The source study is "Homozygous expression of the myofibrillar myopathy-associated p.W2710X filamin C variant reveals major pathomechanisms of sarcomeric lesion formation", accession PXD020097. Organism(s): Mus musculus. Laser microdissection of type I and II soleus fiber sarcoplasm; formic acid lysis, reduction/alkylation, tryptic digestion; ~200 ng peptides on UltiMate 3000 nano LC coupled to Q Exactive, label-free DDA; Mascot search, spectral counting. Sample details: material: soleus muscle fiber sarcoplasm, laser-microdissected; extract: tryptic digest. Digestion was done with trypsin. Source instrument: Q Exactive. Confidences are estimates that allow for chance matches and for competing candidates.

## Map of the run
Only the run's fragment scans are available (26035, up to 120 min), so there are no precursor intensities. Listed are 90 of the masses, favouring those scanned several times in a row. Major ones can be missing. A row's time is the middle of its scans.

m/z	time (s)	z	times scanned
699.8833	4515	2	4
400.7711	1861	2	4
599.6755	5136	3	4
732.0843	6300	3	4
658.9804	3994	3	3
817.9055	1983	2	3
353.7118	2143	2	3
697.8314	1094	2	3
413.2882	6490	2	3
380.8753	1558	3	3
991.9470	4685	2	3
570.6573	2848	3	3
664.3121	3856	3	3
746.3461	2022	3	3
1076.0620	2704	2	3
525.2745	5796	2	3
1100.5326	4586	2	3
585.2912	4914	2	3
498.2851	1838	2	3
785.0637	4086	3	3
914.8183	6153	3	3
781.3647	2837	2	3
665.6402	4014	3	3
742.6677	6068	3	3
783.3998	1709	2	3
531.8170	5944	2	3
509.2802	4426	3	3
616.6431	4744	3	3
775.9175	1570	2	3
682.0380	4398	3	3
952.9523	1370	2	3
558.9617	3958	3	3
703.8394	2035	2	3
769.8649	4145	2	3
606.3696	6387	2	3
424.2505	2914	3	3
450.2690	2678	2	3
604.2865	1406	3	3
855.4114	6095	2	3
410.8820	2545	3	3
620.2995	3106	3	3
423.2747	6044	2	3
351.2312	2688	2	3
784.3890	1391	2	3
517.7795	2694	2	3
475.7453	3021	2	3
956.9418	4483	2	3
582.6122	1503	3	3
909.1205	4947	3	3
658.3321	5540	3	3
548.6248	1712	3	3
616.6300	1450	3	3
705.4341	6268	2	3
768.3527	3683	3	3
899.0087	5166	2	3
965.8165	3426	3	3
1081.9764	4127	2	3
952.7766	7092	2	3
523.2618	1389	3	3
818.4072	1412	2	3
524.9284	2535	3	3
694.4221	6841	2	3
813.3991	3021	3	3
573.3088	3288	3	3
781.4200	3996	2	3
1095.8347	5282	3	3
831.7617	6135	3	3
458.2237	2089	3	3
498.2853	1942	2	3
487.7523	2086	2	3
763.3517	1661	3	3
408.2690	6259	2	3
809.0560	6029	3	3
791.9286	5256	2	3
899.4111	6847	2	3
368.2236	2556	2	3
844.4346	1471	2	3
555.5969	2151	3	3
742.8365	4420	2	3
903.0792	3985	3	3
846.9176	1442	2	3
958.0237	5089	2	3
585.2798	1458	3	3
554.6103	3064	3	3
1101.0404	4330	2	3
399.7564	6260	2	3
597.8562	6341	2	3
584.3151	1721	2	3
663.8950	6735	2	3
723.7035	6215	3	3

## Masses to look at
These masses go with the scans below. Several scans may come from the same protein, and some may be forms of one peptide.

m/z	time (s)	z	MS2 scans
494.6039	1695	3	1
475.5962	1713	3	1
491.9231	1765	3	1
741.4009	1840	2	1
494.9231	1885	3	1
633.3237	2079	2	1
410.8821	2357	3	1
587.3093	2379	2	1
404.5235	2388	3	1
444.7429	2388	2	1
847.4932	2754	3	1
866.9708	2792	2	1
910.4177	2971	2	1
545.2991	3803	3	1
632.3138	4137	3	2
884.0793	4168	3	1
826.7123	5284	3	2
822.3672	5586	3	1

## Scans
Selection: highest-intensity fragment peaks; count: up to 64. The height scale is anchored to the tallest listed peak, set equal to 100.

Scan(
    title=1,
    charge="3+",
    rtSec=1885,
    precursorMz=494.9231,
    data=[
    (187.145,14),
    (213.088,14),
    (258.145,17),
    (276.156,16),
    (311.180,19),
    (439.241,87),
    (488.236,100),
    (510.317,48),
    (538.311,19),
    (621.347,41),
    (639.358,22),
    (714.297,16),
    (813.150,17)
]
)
Best match: (cam)-RPQVTLQDPDEK, likely, 75%
Source protein: NADH-cytochrome b5 reductase 1 (Cyb5r1, Q9DB73), if the peptide is right
Assigned peaks: 488.236 y4, 439.241 b3, 510.317 a4, 621.347 b5-H2O, 639.358 b5, 311.180 b2, 538.311 b4, 258.145 y2-H2O, 714.297 y6-NH3, 276.156 y2, 213.088 internal DP

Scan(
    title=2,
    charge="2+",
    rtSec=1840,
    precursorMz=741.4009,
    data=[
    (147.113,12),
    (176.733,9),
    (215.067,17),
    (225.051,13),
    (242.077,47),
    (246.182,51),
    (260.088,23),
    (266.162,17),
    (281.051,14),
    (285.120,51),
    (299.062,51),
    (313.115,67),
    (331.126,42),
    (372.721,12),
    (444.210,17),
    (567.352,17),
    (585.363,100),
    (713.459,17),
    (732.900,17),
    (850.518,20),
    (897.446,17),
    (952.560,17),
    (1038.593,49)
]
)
Best match: (cam)-DSALSTHKPIEVK, likely, 75%
Source protein: Isoform 2 of LIM domain-binding protein 3 (Ldb3, Q9JKS4-2) (or a close relative), if the peptide is right
Assigned peaks: 585.363 y5, 313.115 b3-H2O, 246.182 y2, 1038.593 y9, 242.077 b2-H2O, 331.126 b3, 260.088 b2, 850.518 y7, 567.352 y5-H2O, 897.446 b8, 266.162 internal HK, 444.210 b4, 713.459 y6, 147.113 y1

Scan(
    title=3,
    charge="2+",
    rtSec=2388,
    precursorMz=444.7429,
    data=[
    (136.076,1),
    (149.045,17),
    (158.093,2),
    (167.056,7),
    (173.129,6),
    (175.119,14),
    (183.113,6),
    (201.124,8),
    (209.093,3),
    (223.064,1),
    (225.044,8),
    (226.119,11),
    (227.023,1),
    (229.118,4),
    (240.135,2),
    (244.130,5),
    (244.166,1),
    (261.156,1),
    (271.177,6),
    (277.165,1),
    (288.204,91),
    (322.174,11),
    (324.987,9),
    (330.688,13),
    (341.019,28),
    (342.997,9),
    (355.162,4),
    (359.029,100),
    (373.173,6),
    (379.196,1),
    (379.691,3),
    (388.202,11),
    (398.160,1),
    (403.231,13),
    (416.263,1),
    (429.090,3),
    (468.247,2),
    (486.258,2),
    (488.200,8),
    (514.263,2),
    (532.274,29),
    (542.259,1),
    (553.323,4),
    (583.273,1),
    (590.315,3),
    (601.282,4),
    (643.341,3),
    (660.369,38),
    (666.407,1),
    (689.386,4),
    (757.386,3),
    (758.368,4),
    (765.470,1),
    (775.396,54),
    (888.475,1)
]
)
Best match: IDKEDLR, confident, 99%
Source protein: Myosin regulatory light chain 11 (Myl11, P97457) (or a close relative)
Assigned peaks: 288.204 y2, 775.396 y6, 660.369 y5, 532.274 y4, 175.119 y1, 330.688 y5^2, 403.231 y3, 388.202 y6^2, 322.174 y5-NH3^2, 201.124 a2, 488.200 internal DKED, 373.173 internal DKE, 271.177 y2-NH3, 244.130 internal DK, 601.282 b5, 758.368 y6-NH3, 229.118 b2, 355.162 internal DKE-H2O, 757.386 y6-H2O, 643.341 y5-NH3, 379.691 y6-NH3^2, 514.263 y4-H2O, 158.093 y1-NH3, 486.258 b4, 468.247 b4-H2O, 379.196 y6-H2O^2, 888.475 parent, 583.273 b5-H2O

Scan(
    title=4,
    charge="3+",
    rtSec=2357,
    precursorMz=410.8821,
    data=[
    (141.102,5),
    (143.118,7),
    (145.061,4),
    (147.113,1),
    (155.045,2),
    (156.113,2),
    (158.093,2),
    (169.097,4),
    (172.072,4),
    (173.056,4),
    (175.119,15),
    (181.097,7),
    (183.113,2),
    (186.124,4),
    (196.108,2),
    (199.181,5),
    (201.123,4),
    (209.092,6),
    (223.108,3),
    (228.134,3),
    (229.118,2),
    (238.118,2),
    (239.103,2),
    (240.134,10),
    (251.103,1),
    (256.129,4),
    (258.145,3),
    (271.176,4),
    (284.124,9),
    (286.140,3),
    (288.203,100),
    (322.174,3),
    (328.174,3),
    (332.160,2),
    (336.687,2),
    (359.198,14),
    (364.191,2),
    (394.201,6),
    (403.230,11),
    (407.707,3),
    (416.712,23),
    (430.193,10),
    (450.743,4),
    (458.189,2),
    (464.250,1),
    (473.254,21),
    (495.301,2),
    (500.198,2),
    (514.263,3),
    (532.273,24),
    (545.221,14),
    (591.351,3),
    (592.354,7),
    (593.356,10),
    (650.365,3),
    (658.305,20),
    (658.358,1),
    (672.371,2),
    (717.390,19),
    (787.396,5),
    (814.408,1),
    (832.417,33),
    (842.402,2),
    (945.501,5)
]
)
Relative to scan 3, this peptide measures about 342.15 Da heavier. The peaks in common include scan 3's y1, y2, y3 and y4.
Best match: DGIIDK(cam)EDLR, likely, 75%
Source protein: Myosin regulatory light chain 11 (Myl11, P97457), if the peptide is right
Assigned peaks: 288.203 y2, 832.417 y6, 532.273 y4, 416.712 y6^2, 473.254 y7^2, 717.390 y5, 175.119 y1, 359.198 y5^2, 545.221 internal DK(cam)ED, 403.230 y3, 430.193 internal DK(cam)E, 945.501 y7, 145.061 a2, 271.176 y2-NH3, 173.056 b2, 201.123 internal ID-CO, 407.707 y6-H2O^2, 258.145 a3, 286.140 b3, 514.263 y4-H2O, 158.093 y1-NH3, 155.045 b2-H2O, 229.118 internal ID, 464.250 y7-H2O^2, 814.408 y6-H2O

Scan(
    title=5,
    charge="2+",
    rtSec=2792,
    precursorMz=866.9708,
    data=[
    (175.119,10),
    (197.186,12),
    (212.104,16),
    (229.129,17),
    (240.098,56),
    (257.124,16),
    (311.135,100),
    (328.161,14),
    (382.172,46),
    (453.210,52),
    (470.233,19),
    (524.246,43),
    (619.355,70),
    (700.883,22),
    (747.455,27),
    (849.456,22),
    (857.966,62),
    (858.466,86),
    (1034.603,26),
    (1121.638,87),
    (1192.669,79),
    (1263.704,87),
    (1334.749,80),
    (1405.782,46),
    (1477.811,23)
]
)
Best match: no peptide assigned

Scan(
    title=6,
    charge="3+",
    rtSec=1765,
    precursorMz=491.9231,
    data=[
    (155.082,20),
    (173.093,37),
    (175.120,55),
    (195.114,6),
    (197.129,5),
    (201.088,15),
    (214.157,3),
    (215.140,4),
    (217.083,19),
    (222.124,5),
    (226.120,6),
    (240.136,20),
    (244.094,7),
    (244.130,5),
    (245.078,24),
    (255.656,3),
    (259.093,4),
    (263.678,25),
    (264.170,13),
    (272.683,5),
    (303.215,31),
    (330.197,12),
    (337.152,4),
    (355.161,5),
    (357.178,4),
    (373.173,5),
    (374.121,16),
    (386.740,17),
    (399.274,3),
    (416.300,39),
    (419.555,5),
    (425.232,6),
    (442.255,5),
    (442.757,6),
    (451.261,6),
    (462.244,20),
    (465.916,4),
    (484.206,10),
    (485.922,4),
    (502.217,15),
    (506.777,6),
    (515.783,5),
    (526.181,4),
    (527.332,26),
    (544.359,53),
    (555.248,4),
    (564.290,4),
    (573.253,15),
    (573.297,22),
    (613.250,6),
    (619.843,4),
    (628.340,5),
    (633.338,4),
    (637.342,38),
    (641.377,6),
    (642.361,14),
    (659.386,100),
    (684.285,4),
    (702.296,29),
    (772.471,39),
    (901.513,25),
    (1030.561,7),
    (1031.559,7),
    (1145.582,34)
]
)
Best match: EAKDT(fo)LKDAEGLR, possible, 40%
Source protein: Xin actin-binding repeat-containing protein 2 (Xirp2, Q4U4S6), if the peptide is right
Assigned peaks: 175.120 y1, 637.342 y11^2, 173.093 a2, 1145.582 y10, 901.513 y8, 573.297 y10^2, 573.253 b5, 201.088 b2, 1031.559 y9 M+1, 1030.561 y9, 451.261 y8^2, 425.232 y11^3, 506.777 y9-H2O^2, 373.173 internal KDT(fo), 355.161 internal KDT(fo)-H2O, 515.783 y9^2, 628.340 y11-H2O^2, 442.255 y8-H2O^2, 555.248 b5-H2O, 564.290 y10-H2O^2, 485.922 parent-H2O^3

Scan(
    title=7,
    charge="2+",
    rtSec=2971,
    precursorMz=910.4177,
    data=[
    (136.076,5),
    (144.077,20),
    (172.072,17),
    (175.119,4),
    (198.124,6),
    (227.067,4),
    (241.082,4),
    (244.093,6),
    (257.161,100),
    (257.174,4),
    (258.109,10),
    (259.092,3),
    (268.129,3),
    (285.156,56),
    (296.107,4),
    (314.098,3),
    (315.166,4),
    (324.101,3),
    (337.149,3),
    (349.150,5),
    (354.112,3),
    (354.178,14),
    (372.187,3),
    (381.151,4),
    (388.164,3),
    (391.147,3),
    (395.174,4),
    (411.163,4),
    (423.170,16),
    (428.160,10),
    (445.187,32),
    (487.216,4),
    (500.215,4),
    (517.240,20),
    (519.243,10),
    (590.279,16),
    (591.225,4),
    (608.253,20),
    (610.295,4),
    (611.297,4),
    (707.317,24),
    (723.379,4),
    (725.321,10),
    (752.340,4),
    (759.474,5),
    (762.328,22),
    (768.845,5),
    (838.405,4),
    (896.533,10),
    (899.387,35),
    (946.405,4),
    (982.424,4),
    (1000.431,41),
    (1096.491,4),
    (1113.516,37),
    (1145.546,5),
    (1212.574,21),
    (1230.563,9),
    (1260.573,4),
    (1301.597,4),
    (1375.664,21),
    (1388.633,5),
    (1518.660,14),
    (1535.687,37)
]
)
Best match: (cam)-NIC(cam)YVITHGDAKDQE, likely, 80%
Source protein: Myosin regulatory light chain 11 (Myl11, P97457), if the peptide is right
Assigned peaks: 257.161 a2, 285.156 b2, 1000.431 y9, 1535.687 y13, 1113.516 y10, 899.387 y8, 445.187 b3, 707.317 b5, 762.328 y7, 1375.664 y12, 1212.574 y11, 608.253 b4, 144.077 a1, 172.072 b1, 423.170 internal C(cam)YV, 590.279 y5, 1518.660 y13-NH3, 519.243 y4, 428.160 b3-NH3, 258.109 y2-H2O, 1230.563 b10, 244.093 internal DQ, 136.076 Imm-Y, 296.107 internal C(cam)Y-CO, 982.424 y9-H2O, 1096.491 y10-NH3, 411.163 internal THGD, 1301.597 b11, 381.151 internal HGDA, 315.166 internal DAK, 591.225 b4-NH3, 391.147 y3, 324.101 internal C(cam)Y, 372.187 internal KDQ, 268.129 b2-NH3, 259.092 y2-NH3

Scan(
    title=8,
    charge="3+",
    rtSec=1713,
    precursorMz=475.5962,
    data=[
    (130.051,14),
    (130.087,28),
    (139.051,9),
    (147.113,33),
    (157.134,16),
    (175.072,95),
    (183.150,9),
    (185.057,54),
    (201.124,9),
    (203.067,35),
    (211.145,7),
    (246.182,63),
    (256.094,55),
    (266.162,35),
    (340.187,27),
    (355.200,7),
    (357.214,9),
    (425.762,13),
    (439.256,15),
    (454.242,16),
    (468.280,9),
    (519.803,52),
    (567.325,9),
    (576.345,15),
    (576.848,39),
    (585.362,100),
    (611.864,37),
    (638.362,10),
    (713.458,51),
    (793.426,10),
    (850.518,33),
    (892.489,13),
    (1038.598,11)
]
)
Best match: DSALSTHKPIEVK, confident, 99%
Source protein: Isoform 2 of LIM domain-binding protein 3 (Ldb3, Q9JKS4-2) (or a close relative)
Assigned peaks: 585.362 y5, 175.072 a2, 246.182 y2, 256.094 b3-H2O, 185.057 b2-H2O, 519.803 y9^2, 713.458 y6, 611.864 y11^2, 203.067 b2, 266.162 internal HK, 147.113 y1, 850.518 y7, 130.087 y1-NH3, 340.187 internal PIE, 454.242 internal STHK, 439.256 internal PIEV, 576.345 y10^2, 425.762 y7^2, 1038.598 y9, 201.124 internal LS, 468.280 internal KPIE, 183.150 internal PI-CO, 357.214 y3-H2O, 211.145 internal PI

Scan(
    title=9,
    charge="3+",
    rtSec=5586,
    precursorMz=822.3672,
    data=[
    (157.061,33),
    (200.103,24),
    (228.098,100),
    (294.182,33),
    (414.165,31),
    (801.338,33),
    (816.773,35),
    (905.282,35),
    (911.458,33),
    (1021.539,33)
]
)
Best match: (fo)-AGAEGSSNVFSM(ox)FDQTQIQEFK, possible, 40%
Source protein: Myosin regulatory light chain 11 (Myl11, P97457), if the peptide is right
Assigned peaks: 228.098 b3, 1021.539 y8, 157.061 b2, 294.182 y2, 801.338 b9, 414.165 b5, 200.103 a3

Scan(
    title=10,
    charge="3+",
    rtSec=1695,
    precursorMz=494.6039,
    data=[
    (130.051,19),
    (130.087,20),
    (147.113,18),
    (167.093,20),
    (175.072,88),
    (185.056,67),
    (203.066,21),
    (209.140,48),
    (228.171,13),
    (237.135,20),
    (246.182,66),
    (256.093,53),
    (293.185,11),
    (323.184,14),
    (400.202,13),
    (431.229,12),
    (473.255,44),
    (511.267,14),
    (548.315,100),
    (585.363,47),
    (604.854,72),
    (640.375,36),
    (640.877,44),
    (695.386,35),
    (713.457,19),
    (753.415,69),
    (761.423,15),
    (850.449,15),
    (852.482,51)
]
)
Relative to scan 8, the neutral mass is about 57.02 Da heavier. The peaks in common include that scan's b2, y1, y2, y5 and y6. Shifted by that mass, divided by the ion's charge: that scan's y9^2 to 548.315, y10^2 to 604.854, y11^2 to 640.375.
Best match: DSALSTH(cam)KPIEVK, likely, 70%
Source protein: Isoform 2 of LIM domain-binding protein 3 (Ldb3, Q9JKS4-2) (or a close relative), if the peptide is right
Assigned peaks: 548.315 y9^2, 175.072 a2, 604.854 y10^2, 185.056 b2-H2O, 246.182 y2, 256.093 b3-H2O, 585.363 y5, 640.877 y11^2 M+1, 640.375 y11^2, 203.066 b2, 130.087 y1-NH3, 713.457 y6, 147.113 y1, 323.184 internal H(cam)K, 511.267 internal STH(cam)K, 228.171 y2-H2O, 293.185 y5^2

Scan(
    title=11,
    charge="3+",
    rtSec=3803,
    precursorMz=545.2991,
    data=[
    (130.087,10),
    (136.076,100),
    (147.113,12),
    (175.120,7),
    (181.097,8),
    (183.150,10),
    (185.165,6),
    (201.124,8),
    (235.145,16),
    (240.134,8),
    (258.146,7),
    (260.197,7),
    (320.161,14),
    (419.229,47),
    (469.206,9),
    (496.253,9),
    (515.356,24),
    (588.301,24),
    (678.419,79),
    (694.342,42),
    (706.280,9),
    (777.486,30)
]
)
Best match: KESYSVYVYK(fo)VLK, probable, 90%
Source protein: Histone H2B type 1-C/E/G (H2bc4, Q6ZWY9) (or a close relative)
Assigned peaks: 136.076 Imm-Y, 678.419 y5, 419.229 internal VYK(fo), 694.342 b6, 777.486 y6, 515.356 y4, 320.161 internal YK(fo), 147.113 y1, 130.087 y1-NH3, 240.134 b2-H2O, 258.146 b2, 260.197 y2

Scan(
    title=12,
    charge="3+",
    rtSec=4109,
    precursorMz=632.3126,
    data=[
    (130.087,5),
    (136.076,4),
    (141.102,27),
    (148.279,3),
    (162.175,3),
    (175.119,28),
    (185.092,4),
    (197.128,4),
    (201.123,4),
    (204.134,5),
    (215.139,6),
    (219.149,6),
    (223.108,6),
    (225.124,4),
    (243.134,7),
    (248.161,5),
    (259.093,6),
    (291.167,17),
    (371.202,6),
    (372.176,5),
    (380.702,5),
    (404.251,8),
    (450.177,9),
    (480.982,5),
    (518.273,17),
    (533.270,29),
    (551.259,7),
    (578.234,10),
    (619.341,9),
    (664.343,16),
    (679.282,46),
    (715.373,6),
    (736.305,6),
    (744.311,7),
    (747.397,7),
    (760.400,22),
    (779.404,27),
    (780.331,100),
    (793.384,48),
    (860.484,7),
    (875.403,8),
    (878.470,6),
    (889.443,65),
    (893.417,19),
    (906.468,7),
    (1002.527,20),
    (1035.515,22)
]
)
Best match: K(glut)QFLEELLTTQC(cam)DR, probable, 85%
Source protein: Myosin regulatory light chain 11 (Myl11, P97457)
Assigned peaks: 780.331 y6, 889.443 b6, 679.282 y5, 175.119 y1, 760.400 b5, 1002.527 b7, 893.417 y7, 578.234 y4, 450.177 y3, 875.403 y7-H2O, 243.134 internal LE, 259.093 internal EE, 215.139 a1, 372.176 internal LEE, 380.702 b5^2, 225.124 internal LE-H2O

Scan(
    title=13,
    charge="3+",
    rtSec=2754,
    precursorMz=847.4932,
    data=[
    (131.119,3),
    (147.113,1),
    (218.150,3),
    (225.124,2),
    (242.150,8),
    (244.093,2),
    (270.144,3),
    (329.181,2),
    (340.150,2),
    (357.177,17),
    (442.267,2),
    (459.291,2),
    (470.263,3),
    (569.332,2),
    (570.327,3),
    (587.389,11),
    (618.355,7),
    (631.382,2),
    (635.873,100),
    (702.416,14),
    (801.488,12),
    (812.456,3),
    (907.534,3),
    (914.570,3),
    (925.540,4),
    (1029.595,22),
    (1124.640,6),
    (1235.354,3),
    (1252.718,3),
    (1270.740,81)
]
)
Best match: IRPPALRPPGQSPPPALRAAPGAPR, possible, 60%
Source protein: Uncharacterized protein (Gm10524, Q3UHB9), if the peptide is right
Assigned peaks: 635.873 b12^2, 1270.740 b12, 1252.718 b12-H2O, 631.382 b6-NH3

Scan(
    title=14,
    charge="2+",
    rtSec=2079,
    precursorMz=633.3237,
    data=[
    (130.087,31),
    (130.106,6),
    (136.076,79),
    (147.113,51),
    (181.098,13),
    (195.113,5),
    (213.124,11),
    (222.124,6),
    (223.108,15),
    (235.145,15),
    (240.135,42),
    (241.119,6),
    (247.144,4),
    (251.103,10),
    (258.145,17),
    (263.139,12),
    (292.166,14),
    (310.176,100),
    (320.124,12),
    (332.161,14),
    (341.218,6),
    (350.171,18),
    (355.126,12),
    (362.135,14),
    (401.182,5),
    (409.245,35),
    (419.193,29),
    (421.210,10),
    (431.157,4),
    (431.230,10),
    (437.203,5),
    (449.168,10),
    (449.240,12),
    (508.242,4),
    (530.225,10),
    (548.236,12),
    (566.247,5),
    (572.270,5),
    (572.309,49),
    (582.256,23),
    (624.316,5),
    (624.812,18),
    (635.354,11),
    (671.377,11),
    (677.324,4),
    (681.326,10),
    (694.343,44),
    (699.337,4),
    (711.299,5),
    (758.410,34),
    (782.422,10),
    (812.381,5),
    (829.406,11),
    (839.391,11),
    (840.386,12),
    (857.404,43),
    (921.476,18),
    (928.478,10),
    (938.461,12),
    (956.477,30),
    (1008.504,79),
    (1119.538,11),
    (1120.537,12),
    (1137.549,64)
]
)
Relative to scan 11, this peptide measures about 368.24 Da lighter. Shared peaks include scan 11's b2, b6 and y1. Shifted by that mass: scan 11's y5 to 310.176 (y2 here), y6 to 409.245 (y3 here).
Best match: KESYSVYVYK, confident, 99%
Source protein: Histone H2B type 1-C/E/G (H2bc4, Q6ZWY9) (or a close relative)
Assigned peaks: 310.176 y2, 1008.504 y8, 136.076 Imm-Y, 1137.549 y9, 147.113 y1, 572.309 y4, 694.343 b6, 857.404 b7, 240.135 b2-H2O, 409.245 y3, 758.410 y6, 130.087 y1-NH3, 956.477 b8, 624.812 parent-NH3^2, 350.171 internal YSV, 921.476 y7, 258.145 b2, 223.108 internal SY-CO, 235.145 internal VY-CO, 332.161 internal YSV-H2O, 292.166 y2-H2O, 1120.537 b9 M+1, 938.461 b8-H2O, 263.139 internal VY, 449.240 internal SVYV, 840.386 b7-NH3, 839.391 b7-H2O, 829.406 a7, 671.377 y5, 1119.538 b9, 251.103 internal SY, 928.478 a8, 241.119 b2-NH3, 437.203 internal SYSV, 624.316 parent-H2O^2, 508.242 b4

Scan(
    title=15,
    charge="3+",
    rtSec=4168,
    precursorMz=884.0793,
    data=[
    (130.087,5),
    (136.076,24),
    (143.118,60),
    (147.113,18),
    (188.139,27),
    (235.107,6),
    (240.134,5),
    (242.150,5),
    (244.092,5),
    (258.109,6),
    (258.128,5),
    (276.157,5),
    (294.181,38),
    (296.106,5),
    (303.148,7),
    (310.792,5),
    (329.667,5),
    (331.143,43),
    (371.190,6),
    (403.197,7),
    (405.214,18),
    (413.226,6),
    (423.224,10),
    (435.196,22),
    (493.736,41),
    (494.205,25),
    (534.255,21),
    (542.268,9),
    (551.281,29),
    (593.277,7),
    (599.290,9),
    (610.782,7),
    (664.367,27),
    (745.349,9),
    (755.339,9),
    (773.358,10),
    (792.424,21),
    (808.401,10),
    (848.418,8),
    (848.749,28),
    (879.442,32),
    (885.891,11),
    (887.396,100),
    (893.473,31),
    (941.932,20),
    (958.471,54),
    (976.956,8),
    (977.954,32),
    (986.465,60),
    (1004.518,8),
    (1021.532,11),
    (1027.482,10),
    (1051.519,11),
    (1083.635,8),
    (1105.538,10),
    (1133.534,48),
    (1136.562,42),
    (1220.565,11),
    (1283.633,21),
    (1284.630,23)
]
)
Best match: (cam)-RAGAEGSSNVFSM(ox)FDQTQIQEFK, likely, 65%
Source protein: Myosin regulatory light chain 11 (Myl11, P97457), if the peptide is right
Assigned peaks: 887.396 b9, 986.465 b10, 958.471 a10, 1133.534 b11, 1136.562 y9, 493.736 b10^2, 294.181 y2, 893.473 y7, 551.281 y4, 664.367 y5, 1284.630 y10 M+1, 435.196 b9-H2O^2, 1283.633 y10, 534.255 y4-NH3, 792.424 y6, 147.113 y1, 405.214 y3-H2O, 1220.565 b12, 1021.532 y8, 1105.538 a11, 773.358 b8, 423.224 y3, 755.339 b8-H2O, 599.290 b6, 542.268 b5, 610.782 b12^2, 235.107 internal FS, 371.190 internal IQE, 413.226 b4, 258.109 internal QE, 244.092 internal DQ, 242.150 internal QI, 130.087 y1-NH3

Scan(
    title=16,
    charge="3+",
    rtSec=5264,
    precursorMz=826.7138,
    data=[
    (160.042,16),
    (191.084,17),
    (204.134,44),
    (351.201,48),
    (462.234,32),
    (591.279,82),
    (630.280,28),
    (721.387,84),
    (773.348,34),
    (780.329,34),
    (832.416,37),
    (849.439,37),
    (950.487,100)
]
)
Best match: not identified

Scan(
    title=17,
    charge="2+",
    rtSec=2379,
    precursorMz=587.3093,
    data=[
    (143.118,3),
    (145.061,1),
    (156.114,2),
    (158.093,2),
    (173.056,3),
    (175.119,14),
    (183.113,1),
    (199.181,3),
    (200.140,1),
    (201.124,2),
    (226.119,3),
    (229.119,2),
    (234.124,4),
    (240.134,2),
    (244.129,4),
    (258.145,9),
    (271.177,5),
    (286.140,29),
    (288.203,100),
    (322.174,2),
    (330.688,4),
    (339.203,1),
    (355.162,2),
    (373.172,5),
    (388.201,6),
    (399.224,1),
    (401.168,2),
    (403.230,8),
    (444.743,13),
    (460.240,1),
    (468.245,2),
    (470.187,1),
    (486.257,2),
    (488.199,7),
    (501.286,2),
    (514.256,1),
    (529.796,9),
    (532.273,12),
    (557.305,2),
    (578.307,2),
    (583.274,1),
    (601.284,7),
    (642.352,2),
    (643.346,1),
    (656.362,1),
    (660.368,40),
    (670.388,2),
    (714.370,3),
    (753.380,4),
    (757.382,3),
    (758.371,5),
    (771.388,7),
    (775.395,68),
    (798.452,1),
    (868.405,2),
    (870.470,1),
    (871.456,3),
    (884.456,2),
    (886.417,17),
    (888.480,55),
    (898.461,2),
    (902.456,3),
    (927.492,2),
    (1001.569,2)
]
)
Compared with scan 3, the neutral mass is about 285.13 Da heavier. The peaks in common include scan 3's y1, y2, y3, y4, y5, y5^2, y6 and y6^2. Moved by the same mass: scan 3's b2 to 514.256 (b5 here), b4 to 771.388 (b7 here), b5 to 886.417 (b8 here).
Best match: DGIIDKEDLR, confident, 99%
Source protein: Myosin regulatory light chain 11 (Myl11, P97457)
Assigned peaks: 288.203 y2, 775.395 y6, 888.480 y7, 660.368 y5, 286.140 b3, 886.417 b8, 175.119 y1, 444.743 y7^2, 532.273 y4, 529.796 y9^2, 258.145 a3, 403.230 y3, 488.199 internal DKED, 771.388 b7, 388.201 y6^2, 373.172 internal DKE, 758.371 y6-NH3, 271.177 y2-NH3, 244.129 internal DK, 330.688 y5^2, 753.380 b7-H2O, 173.056 b2, 757.382 y6-H2O, 871.456 y7-NH3, 868.405 b8-H2O, 322.174 y5-NH3^2, 1001.569 y8, 578.307 parent-H2O^2, 229.119 internal ID, 501.286 y8^2, 158.093 y1-NH3, 201.124 internal ID-CO, 642.352 b6, 486.257 a5, 355.162 internal DKE-H2O, 145.061 a2, 514.256 b5, 399.224 b4, 643.346 y5-NH3, 870.470 y7-H2O

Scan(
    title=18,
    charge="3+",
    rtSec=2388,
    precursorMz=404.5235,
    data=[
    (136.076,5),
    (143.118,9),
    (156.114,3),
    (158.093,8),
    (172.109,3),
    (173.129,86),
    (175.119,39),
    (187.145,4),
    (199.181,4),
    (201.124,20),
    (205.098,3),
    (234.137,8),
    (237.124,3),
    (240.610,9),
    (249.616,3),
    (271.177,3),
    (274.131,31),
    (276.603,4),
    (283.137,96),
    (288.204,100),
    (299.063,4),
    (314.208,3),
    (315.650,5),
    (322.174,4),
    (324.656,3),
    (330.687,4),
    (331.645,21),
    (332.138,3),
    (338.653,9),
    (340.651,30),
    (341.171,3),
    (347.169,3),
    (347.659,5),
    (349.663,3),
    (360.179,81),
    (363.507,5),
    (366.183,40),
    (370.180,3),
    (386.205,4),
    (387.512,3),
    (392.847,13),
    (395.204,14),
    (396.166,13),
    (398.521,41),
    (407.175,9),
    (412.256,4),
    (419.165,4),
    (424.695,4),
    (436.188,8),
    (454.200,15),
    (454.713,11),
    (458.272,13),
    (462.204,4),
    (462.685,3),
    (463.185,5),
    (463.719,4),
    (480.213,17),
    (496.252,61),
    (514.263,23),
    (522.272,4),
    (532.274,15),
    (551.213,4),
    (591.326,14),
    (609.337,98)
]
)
Relative to scan 17, the neutral mass is about 37.94 Da heavier. The peaks in common include scan 17's y1, y2, y4 and y5^2. Moved by the same mass, divided by the ion's charge: that scan's y6^2 to 407.175, y7^2 to 463.719.
Best match: DGIIDKEDLR plus a calcium ion in place of two protons (+37.947 Da), site not determined, probable, 90%
Source protein: Myosin regulatory light chain 11 (Myl11, P97457)
Assigned peaks: 288.204 y2, 398.521 parent-H2O^3, 366.183 y9^3, 175.119 y1, 340.651 b6^2, 514.263 y4-H2O, 331.645 b6-H2O^2, 532.274 y4, 396.166 b7-H2O^2, 454.713 y7-H2O^2, 407.175 y6^2, 158.093 y1-NH3, 386.205 y3-NH3, 322.174 y5-NH3^2, 463.719 y7^2, 330.687 y5^2, 271.177 y2-NH3, 332.138 b6-NH3^2, 462.685 b8^2

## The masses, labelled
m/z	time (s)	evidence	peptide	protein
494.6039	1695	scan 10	DSALSTH(cam)KPIEVK (uncertain)	Ldb3 (or a close relative), if the peptide is right
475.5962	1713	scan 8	DSALSTHKPIEVK	Ldb3 (or a close relative)
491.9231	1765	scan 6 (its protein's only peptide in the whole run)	EAKDT(fo)LKDAEGLR (only a guess)	Xirp2, if the peptide is right (rests on one peptide)
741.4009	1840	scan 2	(cam)-DSALSTHKPIEVK (uncertain)	Ldb3 (or a close relative), if the peptide is right
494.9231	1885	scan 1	(cam)-RPQVTLQDPDEK (uncertain)	Cyb5r1, if the peptide is right
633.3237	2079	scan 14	KESYSVYVYK	H2bc4 (or a close relative)
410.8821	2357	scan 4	DGIIDK(cam)EDLR (uncertain)	Myl11, if the peptide is right
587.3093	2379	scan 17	DGIIDKEDLR	Myl11
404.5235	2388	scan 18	DGIIDKEDLR with a calcium ion in place of two protons (+37.947 Da); the site is not settled	Myl11
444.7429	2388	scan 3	IDKEDLR	Myl11 (or a close relative)
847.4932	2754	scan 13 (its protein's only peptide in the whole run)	IRPPALRPPGQSPPPALRAAPGAPR (uncertain)	Uncharacterized protein (Q3UHB9), if the peptide is right (rests on one peptide)
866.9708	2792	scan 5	not assigned	-
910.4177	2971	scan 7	(cam)-NIC(cam)YVITHGDAKDQE (uncertain)	Myl11, if the peptide is right
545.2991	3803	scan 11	KESYSVYVYK(fo)VLK	H2bc4 (or a close relative)
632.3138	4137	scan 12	K(glut)QFLEELLTTQC(cam)DR	Myl11
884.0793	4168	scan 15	(cam)-RAGAEGSSNVFSM(ox)FDQTQIQEFK (uncertain)	Myl11, if the peptide is right
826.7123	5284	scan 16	not assigned	-
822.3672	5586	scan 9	(fo)-AGAEGSSNVFSM(ox)FDQTQIQEFK (only a guess)	Myl11, if the peptide is right

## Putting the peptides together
- Scans 3, 12, 17 and 18: 3 peptides of Myosin regulatory light chain 11 (Myl11, P97457). These scans cover residues 42-51 and 117-130 of its 169 residues. 1 of the peptides could also come from a close relative. Scans 4, 7, 9 and 15 may belong here too.
- Scans 11 and 14: 2 peptides of Histone H2B type 1-C/E/G (H2bc4, Q6ZWY9). These scans cover residues 35-47 of its 126 residues. Each could also come from a close relative.